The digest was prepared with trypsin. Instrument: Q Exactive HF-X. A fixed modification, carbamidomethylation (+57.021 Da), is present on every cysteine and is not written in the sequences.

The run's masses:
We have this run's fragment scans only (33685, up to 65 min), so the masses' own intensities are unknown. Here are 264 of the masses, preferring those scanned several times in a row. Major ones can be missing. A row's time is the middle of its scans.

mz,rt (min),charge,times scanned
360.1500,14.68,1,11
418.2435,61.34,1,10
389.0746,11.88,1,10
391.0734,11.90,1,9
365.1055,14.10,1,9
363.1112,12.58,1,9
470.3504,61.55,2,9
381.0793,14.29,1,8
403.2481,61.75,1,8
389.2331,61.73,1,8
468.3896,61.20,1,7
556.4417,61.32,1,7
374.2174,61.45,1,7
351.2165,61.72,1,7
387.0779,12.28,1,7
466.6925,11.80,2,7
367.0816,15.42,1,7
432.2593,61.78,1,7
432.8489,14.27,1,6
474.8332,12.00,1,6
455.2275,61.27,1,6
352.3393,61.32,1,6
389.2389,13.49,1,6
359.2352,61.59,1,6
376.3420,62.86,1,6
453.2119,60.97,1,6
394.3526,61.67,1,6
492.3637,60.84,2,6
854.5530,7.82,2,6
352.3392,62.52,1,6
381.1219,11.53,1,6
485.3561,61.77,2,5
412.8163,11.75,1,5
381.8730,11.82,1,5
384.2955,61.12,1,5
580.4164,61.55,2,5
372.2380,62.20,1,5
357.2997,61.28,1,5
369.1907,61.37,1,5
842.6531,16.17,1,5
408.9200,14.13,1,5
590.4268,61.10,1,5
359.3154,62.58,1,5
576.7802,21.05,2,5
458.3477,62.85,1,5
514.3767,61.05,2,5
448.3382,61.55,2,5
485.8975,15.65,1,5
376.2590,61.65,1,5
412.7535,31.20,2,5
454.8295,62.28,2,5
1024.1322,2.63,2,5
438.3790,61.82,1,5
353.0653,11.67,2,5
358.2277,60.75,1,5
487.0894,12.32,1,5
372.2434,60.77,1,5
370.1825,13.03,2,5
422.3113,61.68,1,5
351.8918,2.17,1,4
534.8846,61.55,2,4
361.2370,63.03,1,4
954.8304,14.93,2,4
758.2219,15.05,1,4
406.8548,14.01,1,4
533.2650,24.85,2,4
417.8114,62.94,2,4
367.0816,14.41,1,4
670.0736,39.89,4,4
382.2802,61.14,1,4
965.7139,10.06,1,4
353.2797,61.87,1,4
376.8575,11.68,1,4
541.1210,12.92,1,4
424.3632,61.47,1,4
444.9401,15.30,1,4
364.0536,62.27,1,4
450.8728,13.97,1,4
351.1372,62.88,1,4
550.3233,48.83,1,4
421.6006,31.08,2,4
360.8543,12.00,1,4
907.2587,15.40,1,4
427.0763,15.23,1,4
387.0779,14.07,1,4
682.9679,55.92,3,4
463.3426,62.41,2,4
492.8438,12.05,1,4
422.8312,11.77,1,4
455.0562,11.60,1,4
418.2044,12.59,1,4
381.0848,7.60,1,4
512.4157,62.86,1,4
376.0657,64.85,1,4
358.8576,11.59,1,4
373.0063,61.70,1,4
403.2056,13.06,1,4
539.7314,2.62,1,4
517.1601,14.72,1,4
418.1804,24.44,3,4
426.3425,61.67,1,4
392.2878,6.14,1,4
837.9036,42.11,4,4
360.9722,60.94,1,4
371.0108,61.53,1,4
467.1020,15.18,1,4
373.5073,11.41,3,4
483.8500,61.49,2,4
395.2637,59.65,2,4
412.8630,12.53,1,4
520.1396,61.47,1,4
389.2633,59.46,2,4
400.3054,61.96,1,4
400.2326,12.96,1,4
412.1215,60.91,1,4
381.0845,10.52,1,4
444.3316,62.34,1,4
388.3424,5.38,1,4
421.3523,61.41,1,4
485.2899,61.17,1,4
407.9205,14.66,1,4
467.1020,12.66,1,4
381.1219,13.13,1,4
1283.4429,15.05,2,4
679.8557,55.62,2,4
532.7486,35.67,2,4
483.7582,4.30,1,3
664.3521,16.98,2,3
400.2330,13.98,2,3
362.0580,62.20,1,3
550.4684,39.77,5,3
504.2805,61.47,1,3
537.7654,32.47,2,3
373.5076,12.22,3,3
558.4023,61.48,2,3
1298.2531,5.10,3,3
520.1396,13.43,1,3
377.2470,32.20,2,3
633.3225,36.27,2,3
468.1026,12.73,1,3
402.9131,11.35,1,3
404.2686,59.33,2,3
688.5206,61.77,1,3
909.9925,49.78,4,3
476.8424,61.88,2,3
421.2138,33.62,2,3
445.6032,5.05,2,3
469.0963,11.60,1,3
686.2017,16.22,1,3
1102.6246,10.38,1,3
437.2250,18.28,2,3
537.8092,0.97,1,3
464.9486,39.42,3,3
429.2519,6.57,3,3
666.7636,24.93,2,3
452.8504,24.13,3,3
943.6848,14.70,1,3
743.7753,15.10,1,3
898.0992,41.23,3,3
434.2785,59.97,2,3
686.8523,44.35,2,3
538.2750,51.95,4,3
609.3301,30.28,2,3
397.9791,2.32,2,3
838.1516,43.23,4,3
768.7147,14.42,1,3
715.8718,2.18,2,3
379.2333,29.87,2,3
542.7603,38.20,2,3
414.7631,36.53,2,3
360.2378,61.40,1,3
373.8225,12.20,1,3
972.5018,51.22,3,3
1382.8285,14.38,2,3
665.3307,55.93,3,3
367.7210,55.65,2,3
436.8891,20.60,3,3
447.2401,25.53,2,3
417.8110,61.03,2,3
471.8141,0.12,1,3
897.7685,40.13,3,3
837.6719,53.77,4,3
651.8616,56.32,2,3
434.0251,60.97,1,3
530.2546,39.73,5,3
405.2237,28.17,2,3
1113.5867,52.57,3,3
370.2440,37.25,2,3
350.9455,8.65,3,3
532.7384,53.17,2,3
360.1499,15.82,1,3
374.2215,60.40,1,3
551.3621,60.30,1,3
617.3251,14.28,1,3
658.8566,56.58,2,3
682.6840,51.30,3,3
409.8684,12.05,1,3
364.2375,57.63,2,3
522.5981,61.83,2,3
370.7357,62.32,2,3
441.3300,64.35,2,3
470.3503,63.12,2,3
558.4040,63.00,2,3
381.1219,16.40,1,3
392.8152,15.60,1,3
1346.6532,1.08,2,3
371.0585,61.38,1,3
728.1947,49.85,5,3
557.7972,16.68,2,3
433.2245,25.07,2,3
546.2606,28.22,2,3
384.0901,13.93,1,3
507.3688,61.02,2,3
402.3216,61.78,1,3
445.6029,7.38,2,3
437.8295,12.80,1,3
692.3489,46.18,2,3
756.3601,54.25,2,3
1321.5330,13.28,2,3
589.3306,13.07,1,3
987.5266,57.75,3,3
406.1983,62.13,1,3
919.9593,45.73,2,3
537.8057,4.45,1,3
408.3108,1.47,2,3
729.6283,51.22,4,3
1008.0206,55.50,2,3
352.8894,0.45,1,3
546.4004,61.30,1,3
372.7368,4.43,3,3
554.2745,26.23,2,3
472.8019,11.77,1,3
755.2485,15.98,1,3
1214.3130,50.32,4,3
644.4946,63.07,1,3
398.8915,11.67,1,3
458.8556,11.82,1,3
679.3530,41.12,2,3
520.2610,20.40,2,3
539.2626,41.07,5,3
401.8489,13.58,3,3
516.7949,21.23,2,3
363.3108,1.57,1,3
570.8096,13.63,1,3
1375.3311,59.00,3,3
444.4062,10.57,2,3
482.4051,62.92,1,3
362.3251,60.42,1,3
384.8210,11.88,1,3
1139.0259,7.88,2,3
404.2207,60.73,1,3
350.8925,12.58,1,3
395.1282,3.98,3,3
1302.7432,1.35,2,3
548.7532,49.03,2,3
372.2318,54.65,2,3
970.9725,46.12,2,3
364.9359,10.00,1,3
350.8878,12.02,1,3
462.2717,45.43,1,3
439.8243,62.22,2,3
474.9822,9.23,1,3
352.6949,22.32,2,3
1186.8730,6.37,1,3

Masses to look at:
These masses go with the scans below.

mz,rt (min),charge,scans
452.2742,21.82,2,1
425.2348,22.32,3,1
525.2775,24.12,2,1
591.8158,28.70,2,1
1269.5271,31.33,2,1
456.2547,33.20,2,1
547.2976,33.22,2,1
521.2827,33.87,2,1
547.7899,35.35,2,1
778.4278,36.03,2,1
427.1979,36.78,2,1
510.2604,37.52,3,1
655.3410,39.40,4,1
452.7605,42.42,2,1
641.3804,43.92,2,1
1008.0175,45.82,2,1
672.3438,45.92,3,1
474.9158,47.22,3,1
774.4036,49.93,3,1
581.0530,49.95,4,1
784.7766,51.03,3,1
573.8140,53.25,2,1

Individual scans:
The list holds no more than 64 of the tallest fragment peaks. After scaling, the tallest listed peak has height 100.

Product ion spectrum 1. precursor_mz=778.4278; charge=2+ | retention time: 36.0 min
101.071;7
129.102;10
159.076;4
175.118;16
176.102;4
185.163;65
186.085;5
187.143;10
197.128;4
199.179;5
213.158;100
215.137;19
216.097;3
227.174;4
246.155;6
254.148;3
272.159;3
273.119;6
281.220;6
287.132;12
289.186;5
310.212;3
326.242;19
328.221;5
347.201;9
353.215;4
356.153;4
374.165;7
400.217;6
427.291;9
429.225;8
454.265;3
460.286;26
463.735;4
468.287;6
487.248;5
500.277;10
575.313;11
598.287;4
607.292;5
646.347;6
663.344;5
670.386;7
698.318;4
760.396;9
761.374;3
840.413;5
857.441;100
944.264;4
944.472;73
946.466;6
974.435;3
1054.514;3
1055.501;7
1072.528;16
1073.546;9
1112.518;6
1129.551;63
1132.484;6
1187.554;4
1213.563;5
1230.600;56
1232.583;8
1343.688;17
Top candidate: VLLTGQSPNADLTAR (secure)
Peak identities: y1 175.118; y2 246.155; y3 347.201; y4 460.286; y5 575.313; y6 646.347; y7 760.396; y8 857.441; y8^2 429.225; y9 944.472; y10 1072.528; y11 1129.551; y12 1230.600; y13 1343.688; b2 213.158; b3 326.242; b4 427.291; y8-NH3 840.413; y9-H2O^2 463.735; y10-H2O 1054.514; y10-NH3 1055.501; y11-NH3 1112.518; y12-NH3 1213.563; y12-NH3^2 607.292; y13-H2O^2 663.344; a2 185.163; int TG 159.076; int GQ 186.085; int LT-CO 187.143; int LT-H2O 197.128; int LL-CO 199.179; int LT 215.137; int QS 216.097; int LL 227.174; int LTG-H2O 254.148; int LTG 272.159; int GQS 273.119; int TGQ 287.132; int LLT-H2O 310.212; int LLT 328.221; int TGQS 374.165; int LTGQ 400.217; Q immonium 101.071

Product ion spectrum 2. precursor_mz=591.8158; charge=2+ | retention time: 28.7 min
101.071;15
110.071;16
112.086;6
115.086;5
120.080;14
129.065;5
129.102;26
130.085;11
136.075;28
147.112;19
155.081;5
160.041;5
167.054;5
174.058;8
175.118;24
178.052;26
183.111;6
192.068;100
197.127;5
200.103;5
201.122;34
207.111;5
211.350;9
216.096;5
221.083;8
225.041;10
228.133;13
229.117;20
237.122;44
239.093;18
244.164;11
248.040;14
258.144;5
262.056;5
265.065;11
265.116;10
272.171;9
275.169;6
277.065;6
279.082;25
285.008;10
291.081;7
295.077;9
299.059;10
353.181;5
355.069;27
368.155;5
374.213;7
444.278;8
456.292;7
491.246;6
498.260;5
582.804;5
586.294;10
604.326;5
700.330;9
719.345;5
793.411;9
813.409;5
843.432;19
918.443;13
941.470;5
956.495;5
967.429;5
Top candidate: QLQINPDAQR (probable)
Peak identities: y1 175.118; y3 374.213; y5 586.294; y6 700.330; y7 813.409; y8 941.470; b3-NH3 353.181; a1 101.071; parent-H2O^2 582.804; R-NH3 immonium 112.086

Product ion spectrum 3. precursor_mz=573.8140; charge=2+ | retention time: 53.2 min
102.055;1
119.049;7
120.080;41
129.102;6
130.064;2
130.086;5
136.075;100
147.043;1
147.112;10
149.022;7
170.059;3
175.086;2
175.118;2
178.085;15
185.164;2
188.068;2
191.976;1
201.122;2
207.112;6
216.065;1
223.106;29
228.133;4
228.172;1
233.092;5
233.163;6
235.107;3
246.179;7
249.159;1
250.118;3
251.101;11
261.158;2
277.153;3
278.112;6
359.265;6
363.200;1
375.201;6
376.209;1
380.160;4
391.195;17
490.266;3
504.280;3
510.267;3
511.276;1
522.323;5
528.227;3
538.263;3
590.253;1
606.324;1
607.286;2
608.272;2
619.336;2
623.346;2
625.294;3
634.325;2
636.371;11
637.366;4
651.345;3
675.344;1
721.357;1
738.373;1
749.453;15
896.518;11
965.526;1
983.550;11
Top candidate: YSFLNYLVK (secure)
Peak identities: y1 147.112; y2 246.179; y3 359.265; y4 522.323; y5 636.371; y6 749.453; y7 896.518; y8 983.550; b2 251.101; b5 625.294; y1-H2O 129.102; y1-NH3 130.086; y5-NH3 619.336; b2-H2O 233.092; b3-H2O 380.160; b5-H2O 607.286; b5-NH3 608.272; a2 223.106; int SF-CO 207.112; int LN 228.133; int FL-CO 233.163; int SF 235.107; int YL-CO 249.159; int NY-CO 250.118; int FL 261.158; int YL 277.153; int NY 278.112; int FLN 375.201; int LNY 391.195; int NYLV 490.266; int LNYL 504.280; int FLNY 538.263; F immonium 120.080; Y immonium 136.075

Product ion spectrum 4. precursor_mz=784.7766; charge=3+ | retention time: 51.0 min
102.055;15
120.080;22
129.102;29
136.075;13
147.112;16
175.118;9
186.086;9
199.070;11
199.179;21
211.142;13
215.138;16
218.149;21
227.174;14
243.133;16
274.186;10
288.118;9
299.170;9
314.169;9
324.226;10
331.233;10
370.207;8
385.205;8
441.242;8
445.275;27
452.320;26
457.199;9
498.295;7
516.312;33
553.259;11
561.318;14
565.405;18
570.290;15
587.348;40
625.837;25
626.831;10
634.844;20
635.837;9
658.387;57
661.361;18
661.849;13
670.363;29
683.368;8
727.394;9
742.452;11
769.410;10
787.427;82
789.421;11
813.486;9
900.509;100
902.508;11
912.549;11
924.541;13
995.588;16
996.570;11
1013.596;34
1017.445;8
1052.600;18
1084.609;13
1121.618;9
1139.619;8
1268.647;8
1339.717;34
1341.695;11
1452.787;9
Top candidate: KPLIITGSNAGSEAIIEAAANIAK (secure)
Peak identities: y1 147.112; y2 218.149; y3 331.233; y4 445.275; y5 516.312; y6 587.348; y7 658.387; y8 787.427; y9 900.509; y10 1013.596; b4 452.320; b5 565.405; b9 924.541; b10 995.588; b10^2 498.295; b11 1052.600; b13^2 634.844; b14 1339.717; b14^2 670.363; b15 1452.787; y1-H2O 129.102; y8-H2O 769.410; y10-NH3 996.570; b12-H2O 1121.618; b12-H2O^2 561.318; b13-H2O^2 625.837; b14-H2O^2 661.361; b14-NH3^2 661.849; int NA 186.086; int LI-CO 199.179; int PL 211.142; int IT 215.138; int LI 227.174; int IE 243.133; int SEA 288.118; int ANI 299.170; int EAI 314.169; int PLI 324.226; int AANI 370.207; int IEAA 385.205; E immonium 102.055

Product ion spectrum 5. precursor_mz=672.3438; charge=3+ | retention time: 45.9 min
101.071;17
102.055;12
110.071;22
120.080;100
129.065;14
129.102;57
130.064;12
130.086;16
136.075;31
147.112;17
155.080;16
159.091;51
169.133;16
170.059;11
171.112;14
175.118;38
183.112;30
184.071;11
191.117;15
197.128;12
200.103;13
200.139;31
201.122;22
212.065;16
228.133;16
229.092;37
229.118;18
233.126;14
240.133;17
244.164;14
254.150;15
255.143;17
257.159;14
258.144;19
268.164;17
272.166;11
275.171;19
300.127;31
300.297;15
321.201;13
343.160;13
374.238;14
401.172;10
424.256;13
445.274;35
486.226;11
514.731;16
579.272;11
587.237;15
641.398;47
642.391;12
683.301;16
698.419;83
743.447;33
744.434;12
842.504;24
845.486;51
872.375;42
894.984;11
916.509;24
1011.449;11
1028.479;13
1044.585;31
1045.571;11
Top candidate: NNATADIGDVGAAFGPVAVQK (secure)
Peak identities: y1 147.112; y2 275.171; y3 374.238; y4 445.274; y6 641.398; y6^2 321.201; y7 698.419; y8 845.486; y9 916.509; y11 1044.585; b2 229.092; b3 300.127; b4 401.172; b6 587.237; b9 872.375; b11 1028.479; y1-H2O 129.102; y1-NH3 130.086; y2-H2O 257.159; y2-NH3 258.144; b2-NH3 212.065; b7-NH3 683.301; b11-NH3 1011.449; int GA 129.065; int GP 155.080; int PV-CO 169.133; int IG 171.112; int PV 197.128; int GAA 200.103; int VQ-CO 200.139; int DI-CO 201.122; int VQ 228.133; int DI 229.118; int GPV 254.150; int PVA 268.164; int DVGA 343.160; Q immonium 101.071; F immonium 120.080

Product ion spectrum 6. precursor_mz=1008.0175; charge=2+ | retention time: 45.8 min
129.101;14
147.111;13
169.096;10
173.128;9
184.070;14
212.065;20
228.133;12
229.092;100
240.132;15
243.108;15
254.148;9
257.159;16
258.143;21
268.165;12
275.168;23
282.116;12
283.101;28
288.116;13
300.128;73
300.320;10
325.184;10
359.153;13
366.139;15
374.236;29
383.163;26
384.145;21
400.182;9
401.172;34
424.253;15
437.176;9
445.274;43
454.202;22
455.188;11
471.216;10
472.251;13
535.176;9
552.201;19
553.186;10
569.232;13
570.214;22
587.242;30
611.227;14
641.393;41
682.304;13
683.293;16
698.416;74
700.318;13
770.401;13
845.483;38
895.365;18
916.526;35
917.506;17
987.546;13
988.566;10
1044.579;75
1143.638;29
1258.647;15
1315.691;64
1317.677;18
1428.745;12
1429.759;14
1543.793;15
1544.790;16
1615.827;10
Same neutral mass as scan 5, in a different charge state and at about the same time. Shared peaks include that scan's y2, y3, y4, y6, y7, y8, y9 and y11.
Top candidate: NNATADIGDVGAAFGPVAVQK (secure)
Peak identities: y1 147.111; y2 275.168; y3 374.236; y4 445.274; y6 641.393; y7 698.416; y8 845.483; y9 916.526; y10 987.546; y11 1044.579; y12 1143.638; y13 1258.647; y14 1315.691; y16 1543.793; b2 229.092; b3 300.128; b4 401.172; b6 587.242; b7 700.318; y1-H2O 129.101; y2-H2O 257.159; y2-NH3 258.143; b2-NH3 212.065; b3-H2O 282.116; b3-NH3 283.101; b4-H2O 383.163; b4-NH3 384.145; b5-H2O 454.202; b5-NH3 455.188; b6-H2O 569.232; b6-NH3 570.214; b7-H2O 682.304; b7-NH3 683.293; int VQ 228.133; int GPV 254.148; int PVA 268.165; int TAD 288.116; int GPVA 325.184; int ATAD 359.153; y16 isotope 1544.790

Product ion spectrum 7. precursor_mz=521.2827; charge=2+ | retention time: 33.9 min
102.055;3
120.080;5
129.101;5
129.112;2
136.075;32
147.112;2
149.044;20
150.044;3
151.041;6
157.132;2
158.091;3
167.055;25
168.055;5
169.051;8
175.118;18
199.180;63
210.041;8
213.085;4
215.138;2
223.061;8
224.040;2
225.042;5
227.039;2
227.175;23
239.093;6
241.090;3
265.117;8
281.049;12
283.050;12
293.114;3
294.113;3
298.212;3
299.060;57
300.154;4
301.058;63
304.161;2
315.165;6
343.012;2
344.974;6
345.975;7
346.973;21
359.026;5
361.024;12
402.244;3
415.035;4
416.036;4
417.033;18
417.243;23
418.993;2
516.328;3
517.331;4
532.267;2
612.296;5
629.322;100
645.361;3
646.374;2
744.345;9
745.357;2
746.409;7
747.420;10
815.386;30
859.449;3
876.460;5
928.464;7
Top candidate: LLADPDIER (secure)
Peak identities: y1 175.118; y2 304.161; y3 417.243; y4 532.267; y5 629.322; y5^2 315.165; y6 744.345; y7 815.386; y8 928.464; b2 227.175; b3 298.212; y1-NH3 158.091; y5-NH3 612.296; a2 199.180; int LAD 300.154; E immonium 102.055; R immonium 129.112

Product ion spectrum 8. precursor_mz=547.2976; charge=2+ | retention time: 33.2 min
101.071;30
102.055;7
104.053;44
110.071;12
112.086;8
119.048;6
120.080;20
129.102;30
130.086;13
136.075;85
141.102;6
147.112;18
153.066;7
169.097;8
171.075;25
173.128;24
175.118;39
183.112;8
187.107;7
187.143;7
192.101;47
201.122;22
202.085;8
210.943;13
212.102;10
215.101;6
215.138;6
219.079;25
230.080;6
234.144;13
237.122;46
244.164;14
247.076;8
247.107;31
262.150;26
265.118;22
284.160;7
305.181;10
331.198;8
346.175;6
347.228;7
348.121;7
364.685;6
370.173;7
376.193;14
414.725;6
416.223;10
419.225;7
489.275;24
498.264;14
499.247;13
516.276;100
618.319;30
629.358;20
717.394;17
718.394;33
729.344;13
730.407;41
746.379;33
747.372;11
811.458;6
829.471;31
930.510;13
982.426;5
Top candidate: YTVTLPNGTK (secure)
Peak identities: y1 147.112; y3 305.181; y4 419.225; y5 516.276; y6 629.358; y7 730.407; y8 829.471; y9 930.510; b2 265.118; y1-H2O 129.102; y1-NH3 130.086; y5-H2O 498.264; y5-NH3 499.247; y8-H2O 811.458; b2-H2O 247.107; b3-H2O 346.175; a2 237.122; int PNGT 370.173; Y immonium 136.075

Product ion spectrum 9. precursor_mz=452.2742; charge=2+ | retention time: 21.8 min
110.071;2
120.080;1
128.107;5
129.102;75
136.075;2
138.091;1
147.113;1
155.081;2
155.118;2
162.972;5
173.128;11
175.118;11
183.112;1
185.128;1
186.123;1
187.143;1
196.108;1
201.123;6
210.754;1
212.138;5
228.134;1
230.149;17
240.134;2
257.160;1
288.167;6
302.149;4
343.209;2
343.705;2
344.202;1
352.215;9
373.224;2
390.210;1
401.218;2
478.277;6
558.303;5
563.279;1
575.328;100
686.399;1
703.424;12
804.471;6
Top candidate: VTKPGFVR (secure)
Peak identities: y1 175.118; y4 478.277; y5 575.328; y5^2 288.167; y6 703.424; y6^2 352.215; y7 804.471; b2 201.123; y2-NH3 257.160; y5-NH3 558.303; y6-NH3 686.399; y6-NH3^2 343.705; b2-H2O 183.112; a2 173.128; int PG 155.081; int TK-H2O 212.138; int TK 230.149; int PGF 302.149; int PGFV 401.218; F immonium 120.080

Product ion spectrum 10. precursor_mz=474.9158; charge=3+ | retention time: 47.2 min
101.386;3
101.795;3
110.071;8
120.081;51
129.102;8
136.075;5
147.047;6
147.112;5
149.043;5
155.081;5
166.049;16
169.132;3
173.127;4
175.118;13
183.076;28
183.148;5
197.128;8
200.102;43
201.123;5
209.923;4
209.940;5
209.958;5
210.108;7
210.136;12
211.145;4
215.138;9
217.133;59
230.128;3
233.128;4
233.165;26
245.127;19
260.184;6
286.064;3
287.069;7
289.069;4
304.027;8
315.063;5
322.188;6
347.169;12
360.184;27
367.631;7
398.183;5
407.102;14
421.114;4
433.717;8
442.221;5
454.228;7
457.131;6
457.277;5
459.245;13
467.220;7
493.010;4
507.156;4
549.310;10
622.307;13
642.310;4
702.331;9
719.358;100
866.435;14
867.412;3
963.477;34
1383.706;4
Top candidate: AQFIPFPYHFR (secure)
Peak identities: y1 175.118; y2 322.188; y3 459.245; y3^2 230.128; y4 622.307; y5 719.358; y5^2 360.184; y6 866.435; y6^2 433.717; y7 963.477; b2 200.102; b3 347.169; y3-NH3 442.221; y5-NH3 702.331; b2-NH3 183.076; int IP-CO 183.148; int IP 211.145; int PF-CO 217.133; int PF 245.127; int PYH 398.183; H immonium 110.071; F immonium 120.081; Y immonium 136.075

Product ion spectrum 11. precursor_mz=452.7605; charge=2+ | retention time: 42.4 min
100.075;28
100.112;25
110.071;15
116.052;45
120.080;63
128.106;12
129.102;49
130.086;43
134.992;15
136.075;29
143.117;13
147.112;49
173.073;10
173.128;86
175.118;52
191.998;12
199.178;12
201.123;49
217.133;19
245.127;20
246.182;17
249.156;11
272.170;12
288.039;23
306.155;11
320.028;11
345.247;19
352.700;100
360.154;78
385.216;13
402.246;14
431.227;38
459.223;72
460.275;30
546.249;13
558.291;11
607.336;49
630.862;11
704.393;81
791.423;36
Top candidate: ISPFDVVK (secure)
Peak identities: y1 147.112; y2 246.182; y3 345.247; y4 460.275; y5 607.336; y6 704.393; y6^2 352.700; y7 791.423; b2 201.123; y1-H2O 129.102; y1-NH3 130.086; a2 173.128; int PF-CO 217.133; int PF 245.127; int PFD 360.154; int PFDV 459.223; int PFDVV 558.291; F immonium 120.080

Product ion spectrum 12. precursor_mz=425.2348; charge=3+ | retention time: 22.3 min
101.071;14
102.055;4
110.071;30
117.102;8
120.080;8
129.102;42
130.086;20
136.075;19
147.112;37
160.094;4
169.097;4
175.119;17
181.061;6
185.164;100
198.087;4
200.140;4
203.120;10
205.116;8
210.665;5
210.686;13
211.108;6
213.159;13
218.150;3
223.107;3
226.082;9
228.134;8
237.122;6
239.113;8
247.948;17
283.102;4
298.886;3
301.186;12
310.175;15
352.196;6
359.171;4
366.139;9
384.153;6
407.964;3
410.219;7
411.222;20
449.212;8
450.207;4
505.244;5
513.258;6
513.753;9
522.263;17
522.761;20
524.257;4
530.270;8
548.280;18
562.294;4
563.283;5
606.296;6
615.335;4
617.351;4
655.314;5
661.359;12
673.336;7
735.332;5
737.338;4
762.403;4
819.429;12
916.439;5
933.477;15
Top candidate: LVQNGTLHTYK (secure)
Peak identities: y1 147.112; y2 310.175; y3 411.222; y4 548.280; y5 661.359; y6 762.403; y7 819.429; y7^2 410.219; y8 933.477; b2 213.159; y1-H2O 129.102; y1-NH3 130.086; y4-H2O 530.270; y8-NH3 916.439; y9-H2O^2 522.263; y9-NH3^2 522.761; a2 185.164; int VQ-CO 200.140; int VQ 228.134; int HT 239.113; int TLH 352.196; Q immonium 101.071; H immonium 110.071; Y immonium 136.075

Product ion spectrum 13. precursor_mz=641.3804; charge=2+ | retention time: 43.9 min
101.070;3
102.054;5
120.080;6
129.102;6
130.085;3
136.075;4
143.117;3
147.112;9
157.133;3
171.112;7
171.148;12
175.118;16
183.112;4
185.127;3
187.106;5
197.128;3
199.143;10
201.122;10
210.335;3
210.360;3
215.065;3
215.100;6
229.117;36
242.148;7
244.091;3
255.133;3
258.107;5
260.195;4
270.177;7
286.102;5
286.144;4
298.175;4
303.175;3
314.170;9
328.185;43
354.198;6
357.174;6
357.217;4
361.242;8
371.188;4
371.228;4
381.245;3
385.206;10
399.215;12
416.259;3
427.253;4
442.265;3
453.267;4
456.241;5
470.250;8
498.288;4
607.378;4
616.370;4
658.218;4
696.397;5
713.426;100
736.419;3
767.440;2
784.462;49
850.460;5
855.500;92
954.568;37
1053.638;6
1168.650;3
Top candidate: LDVVAAPSILQR (secure)
Peak identities: y1 175.118; y2 303.175; y3 416.259; y5 616.370; y6 713.426; y6^2 357.217; y7 784.462; y8 855.500; y9 954.568; y10 1053.638; b2 229.117; b3 328.185; b4 427.253; b5 498.288; y6-NH3 696.397; y7-NH3 767.440; a2 201.122; int VA-CO 143.117; int VA 171.112; int VV-CO 171.148; int DV-CO 187.106; int VV 199.143; int DV 215.100; int LQ 242.148; int VVA 270.177; int PSI 298.175; int DVV 314.170; int DVVA 385.206; int SILQ 442.265; Q immonium 101.070

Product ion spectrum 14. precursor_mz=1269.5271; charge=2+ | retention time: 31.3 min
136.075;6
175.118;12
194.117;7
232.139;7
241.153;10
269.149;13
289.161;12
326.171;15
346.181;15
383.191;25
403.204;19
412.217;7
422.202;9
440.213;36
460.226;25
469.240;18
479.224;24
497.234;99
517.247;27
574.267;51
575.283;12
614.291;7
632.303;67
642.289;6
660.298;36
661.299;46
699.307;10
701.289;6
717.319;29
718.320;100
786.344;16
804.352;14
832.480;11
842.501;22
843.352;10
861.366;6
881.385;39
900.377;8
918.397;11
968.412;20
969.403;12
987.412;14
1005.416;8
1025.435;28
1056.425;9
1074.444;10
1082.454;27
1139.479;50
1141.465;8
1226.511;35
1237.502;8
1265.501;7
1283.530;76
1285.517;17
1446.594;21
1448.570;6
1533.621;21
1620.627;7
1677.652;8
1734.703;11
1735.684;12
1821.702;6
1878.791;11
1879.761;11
Top candidate: none found

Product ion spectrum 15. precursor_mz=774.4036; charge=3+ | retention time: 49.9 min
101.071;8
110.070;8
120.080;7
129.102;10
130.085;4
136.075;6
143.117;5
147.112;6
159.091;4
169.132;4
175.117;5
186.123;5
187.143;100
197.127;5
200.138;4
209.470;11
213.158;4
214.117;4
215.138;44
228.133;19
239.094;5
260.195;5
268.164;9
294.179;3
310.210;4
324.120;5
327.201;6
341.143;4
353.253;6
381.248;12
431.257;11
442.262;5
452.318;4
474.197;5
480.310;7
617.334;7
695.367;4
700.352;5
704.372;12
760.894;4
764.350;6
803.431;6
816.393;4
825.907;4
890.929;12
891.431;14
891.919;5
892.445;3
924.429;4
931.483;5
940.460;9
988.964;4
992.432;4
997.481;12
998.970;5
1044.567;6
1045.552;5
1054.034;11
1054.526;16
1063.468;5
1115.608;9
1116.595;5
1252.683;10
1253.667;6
Top candidate: TIINVMEMHHALQVSWGNLK (secure)
Peak identities: y1 147.112; y2 260.195; y4 431.257; y5 617.334; y6 704.372; y7 803.431; y8 931.483; y9 1044.567; y10 1115.608; y11 1252.683; y12^2 695.367; y13^2 760.894; y15^2 890.929; y16^2 940.460; y17^2 997.481; y18^2 1054.034; b2 215.138; b4 442.262; y1-H2O 129.102; y1-NH3 130.085; y14-H2O^2 816.393; y17-NH3^2 988.964; b2-H2O 197.127; b3-H2O 310.210; a2 187.143; int NV-CO 186.123; int IN-CO 200.138; int NV 214.117; int IN 228.133; int INV 327.201; int NVME 474.197; Q immonium 101.071; H immonium 110.070; W immonium 159.091; y15^2 isotope 891.431; y18^2 isotope 1054.526

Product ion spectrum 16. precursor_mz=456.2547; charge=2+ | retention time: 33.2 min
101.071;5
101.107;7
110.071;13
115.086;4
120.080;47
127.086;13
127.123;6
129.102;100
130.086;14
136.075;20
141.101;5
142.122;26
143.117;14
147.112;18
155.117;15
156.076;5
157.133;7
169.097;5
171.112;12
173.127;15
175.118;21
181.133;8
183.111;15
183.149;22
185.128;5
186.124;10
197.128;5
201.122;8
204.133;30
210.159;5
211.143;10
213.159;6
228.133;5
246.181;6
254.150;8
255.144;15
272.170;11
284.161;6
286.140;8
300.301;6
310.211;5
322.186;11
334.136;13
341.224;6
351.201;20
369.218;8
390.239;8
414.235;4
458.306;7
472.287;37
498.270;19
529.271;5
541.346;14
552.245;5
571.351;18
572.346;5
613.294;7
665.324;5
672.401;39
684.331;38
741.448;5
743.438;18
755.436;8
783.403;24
Top candidate: KVADFFGK (secure)
Peak identities: y1 147.112; y2 204.133; y3 351.201; y4 498.270; y5 613.294; y6 684.331; y7 783.403; b4 414.235; y1-H2O 129.102; y1-NH3 130.086; y2-H2O 186.124; b2-H2O 210.159; b2-NH3 211.143; a1 101.107; int VAD 286.140; int ADF 334.136; F immonium 120.080

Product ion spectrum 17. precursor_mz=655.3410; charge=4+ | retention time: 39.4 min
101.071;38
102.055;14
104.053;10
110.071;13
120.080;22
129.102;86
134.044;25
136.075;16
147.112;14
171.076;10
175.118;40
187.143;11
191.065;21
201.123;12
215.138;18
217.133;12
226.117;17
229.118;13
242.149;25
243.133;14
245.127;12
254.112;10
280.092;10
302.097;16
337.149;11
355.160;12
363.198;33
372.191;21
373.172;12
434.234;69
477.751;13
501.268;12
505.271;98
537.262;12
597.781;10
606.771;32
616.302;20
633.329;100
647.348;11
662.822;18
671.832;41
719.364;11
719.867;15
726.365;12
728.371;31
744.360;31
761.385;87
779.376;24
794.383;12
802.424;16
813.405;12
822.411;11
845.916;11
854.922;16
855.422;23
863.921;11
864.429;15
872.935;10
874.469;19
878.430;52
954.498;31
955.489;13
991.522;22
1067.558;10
Top candidate: EDKPTSSKPGAPFITSTLQQAASTR (probable)
Peak identities: y1 175.118; y3 363.198; y4 434.234; y5 505.271; y6 633.329; y7 761.385; y8 874.469; b3 373.172; b13^2 671.832; b14^2 728.371; b16^2 822.411; b17^2 872.935; y6-NH3 616.302; y7-NH3 744.360; y7-H2O^2 372.191; b3-H2O 355.160; b8-H2O 855.422; b13-H2O^2 662.822; b14-H2O^2 719.364; b14-NH3^2 719.867; b16-H2O^2 813.405; b17-H2O^2 863.921; b17-NH3^2 864.429; a1 102.055; int IT-CO 187.143; int IT 215.138; int PF-CO 217.133; int PGA 226.117; int LQ 242.149; int PF 245.127; int PTSSK 501.268; Q immonium 101.071; F immonium 120.080

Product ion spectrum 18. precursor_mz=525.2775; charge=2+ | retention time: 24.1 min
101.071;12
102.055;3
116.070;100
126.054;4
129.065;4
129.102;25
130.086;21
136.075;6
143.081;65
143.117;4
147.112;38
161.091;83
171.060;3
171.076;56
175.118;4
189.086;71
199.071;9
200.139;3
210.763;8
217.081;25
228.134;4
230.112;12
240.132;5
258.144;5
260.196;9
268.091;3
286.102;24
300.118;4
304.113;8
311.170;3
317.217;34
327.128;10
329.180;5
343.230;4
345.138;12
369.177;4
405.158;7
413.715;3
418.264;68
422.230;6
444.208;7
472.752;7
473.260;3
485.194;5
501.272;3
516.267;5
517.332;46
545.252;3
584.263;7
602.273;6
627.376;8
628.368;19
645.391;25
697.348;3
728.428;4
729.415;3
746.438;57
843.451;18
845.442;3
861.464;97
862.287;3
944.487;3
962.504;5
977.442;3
Top candidate: STDTQVTGLK (secure)
Peak identities: y1 147.112; y2 260.196; y3 317.217; y4 418.264; y5 517.332; y6 645.391; y7 746.438; y8 861.464; y9 962.504; b2 189.086; b3 304.113; b4 405.158; y1-H2O 129.102; y1-NH3 130.086; y6-H2O 627.376; y6-NH3 628.368; y7-H2O 728.428; y7-NH3 729.415; y8-H2O 843.451; y8-H2O^2 422.230; y9-H2O^2 472.752; b2-H2O 171.076; b3-H2O 286.102; a2 161.091; parent-H2O^2 516.267; int TD-H2O 199.071; int QV-CO 200.139; int TD 217.081; int QV 228.134; int TQ 230.112; int VTG-H2O 240.132; int VTG 258.144; int TQV-H2O 311.170; int DTQ-H2O 327.128; int TQV 329.180; int DTQ 345.138; int DTQV 444.208; Q immonium 101.071

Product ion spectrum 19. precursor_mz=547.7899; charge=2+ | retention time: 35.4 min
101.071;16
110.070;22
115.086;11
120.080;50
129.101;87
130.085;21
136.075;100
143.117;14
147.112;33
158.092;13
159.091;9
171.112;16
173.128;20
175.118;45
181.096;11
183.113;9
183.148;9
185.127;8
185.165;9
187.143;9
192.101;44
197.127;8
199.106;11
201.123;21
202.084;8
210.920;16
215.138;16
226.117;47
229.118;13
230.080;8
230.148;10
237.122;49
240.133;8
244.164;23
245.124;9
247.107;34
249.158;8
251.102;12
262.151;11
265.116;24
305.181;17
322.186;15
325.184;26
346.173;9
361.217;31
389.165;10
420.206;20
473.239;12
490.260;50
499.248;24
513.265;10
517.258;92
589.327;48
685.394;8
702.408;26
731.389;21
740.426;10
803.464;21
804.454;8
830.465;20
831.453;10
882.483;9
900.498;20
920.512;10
Relative to scan 8, this peptide measures about 0.98 Da heavier. The peaks in common include that scan's b2, y1 and y3. Shifted by that mass: scan 8's y4 to 420.206, y5 to 517.258, y7 to 731.389.
Top candidate: YTVTLPN[Deamidated]GTK (secure)
Peak identities: y1 147.112; y3 305.181; y4 420.206; y5 517.258; y7 731.389; b2 265.116; y1-H2O 129.101; y1-NH3 130.085; y2-H2O 230.148; y5-H2O 499.248; b2-H2O 247.107; b3-H2O 346.173; a2 237.122; Y immonium 136.075

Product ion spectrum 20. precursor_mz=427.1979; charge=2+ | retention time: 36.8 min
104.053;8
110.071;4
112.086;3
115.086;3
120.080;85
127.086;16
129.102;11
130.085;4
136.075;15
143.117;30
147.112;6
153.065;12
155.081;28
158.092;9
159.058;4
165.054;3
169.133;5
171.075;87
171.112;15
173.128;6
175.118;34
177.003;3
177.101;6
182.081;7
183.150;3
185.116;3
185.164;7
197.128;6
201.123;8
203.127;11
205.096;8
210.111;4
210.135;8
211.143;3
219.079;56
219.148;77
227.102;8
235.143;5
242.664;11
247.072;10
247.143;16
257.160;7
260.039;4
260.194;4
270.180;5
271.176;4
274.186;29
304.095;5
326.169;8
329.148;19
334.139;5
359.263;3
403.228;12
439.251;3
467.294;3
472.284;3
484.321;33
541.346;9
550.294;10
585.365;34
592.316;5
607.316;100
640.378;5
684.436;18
Top candidate: DMGFEVR (secure)
Peak identities: y1 175.118; y2 274.186; y3 403.228; y4 550.294; y5 607.316; b2 247.072; b3 304.095; y1-NH3 158.092; y2-NH3 257.160; a2 219.079; int GFE 334.139; M immonium 104.053; R-NH3 immonium 112.086; F immonium 120.080

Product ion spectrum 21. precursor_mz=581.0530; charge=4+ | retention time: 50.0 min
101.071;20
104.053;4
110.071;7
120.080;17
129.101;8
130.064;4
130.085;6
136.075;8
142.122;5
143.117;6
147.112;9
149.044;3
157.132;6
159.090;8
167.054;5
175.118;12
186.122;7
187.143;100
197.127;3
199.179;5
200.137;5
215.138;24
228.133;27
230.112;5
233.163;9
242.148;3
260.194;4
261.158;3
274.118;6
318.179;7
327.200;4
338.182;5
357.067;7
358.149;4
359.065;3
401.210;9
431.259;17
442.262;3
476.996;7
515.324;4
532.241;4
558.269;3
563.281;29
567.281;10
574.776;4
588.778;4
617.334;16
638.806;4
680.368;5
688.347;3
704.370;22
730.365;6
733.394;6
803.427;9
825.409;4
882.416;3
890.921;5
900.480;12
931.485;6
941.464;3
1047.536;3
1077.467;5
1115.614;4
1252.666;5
The same neutral mass as scan 15, at another charge and at about the same time. The peaks in common include that scan's y4, y5, y6, y7, y8, y10, y11 and y15^2.
Top candidate: TIINVMEMHHALQVSWGNLK (secure)
Peak identities: y1 147.112; y2 260.194; y4 431.259; y5 617.334; y6 704.370; y7 803.427; y8 931.485; y10 1115.614; y11 1252.666; y14^2 825.409; y15^2 890.921; b2 215.138; b4 442.262; y1-H2O 129.101; y1-NH3 130.085; y15-NH3^2 882.416; b2-H2O 197.127; a2 187.143; int IN-CO 200.137; int IN 228.133; int LQ 242.148; int SW 274.118; int INV 327.200; int WGN 358.149; Q immonium 101.071; M immonium 104.053; H immonium 110.071; W immonium 159.090

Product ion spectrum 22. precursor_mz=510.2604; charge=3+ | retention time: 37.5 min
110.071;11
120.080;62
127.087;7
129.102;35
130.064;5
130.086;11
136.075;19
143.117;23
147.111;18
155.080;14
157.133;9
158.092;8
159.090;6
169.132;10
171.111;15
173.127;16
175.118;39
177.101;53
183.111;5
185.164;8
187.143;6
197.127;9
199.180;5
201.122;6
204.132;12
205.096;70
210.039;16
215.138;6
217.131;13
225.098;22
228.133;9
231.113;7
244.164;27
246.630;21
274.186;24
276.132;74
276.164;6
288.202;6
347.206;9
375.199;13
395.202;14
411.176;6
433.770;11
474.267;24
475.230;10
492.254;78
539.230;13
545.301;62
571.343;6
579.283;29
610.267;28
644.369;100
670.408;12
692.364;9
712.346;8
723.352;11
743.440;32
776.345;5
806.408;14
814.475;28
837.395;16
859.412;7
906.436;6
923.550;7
Top candidate: SHWQALNLSPGYR (secure)
Peak identities: y1 175.118; y3 395.202; y4 492.254; y4^2 246.630; y5 579.283; y6 692.364; y7 806.408; b2 225.098; b3 411.176; b4 539.230; b5 610.267; b6 723.352; b7 837.395; y1-NH3 158.092; y4-NH3 475.230; H immonium 110.071; Y immonium 136.075; W immonium 159.090
Another precursor seems to contribute: GFAVVAAEVR (2+, m/z 509.79): b2 205.096; y2 274.186; b3 276.132; b4 375.199; b5 474.267; b6 545.301; y6 644.369; y7 743.440; y8 814.475

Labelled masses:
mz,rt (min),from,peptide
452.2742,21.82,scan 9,VTKPGFVR
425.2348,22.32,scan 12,LVQNGTLHTYK
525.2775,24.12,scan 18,STDTQVTGLK
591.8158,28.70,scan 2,QLQINPDAQR
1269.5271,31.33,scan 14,no label
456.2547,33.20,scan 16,KVADFFGK
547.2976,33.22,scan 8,YTVTLPNGTK
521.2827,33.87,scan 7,LLADPDIER
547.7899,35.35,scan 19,YTVTLPN[Deamidated]GTK
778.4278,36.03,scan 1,VLLTGQSPNADLTAR
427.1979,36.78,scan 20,DMGFEVR
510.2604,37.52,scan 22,SHWQALNLSPGYR
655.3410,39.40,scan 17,EDKPTSSKPGAPFITSTLQQAASTR
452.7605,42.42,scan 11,ISPFDVVK
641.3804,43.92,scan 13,LDVVAAPSILQR
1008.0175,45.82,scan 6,NNATADIGDVGAAFGPVAVQK
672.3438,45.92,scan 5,NNATADIGDVGAAFGPVAVQK
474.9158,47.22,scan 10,AQFIPFPYHFR
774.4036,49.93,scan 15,TIINVMEMHHALQVSWGNLK
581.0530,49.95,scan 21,TIINVMEMHHALQVSWGNLK
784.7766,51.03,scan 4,KPLIITGSNAGSEAIIEAAANIAK
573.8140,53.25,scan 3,YSFLNYLVK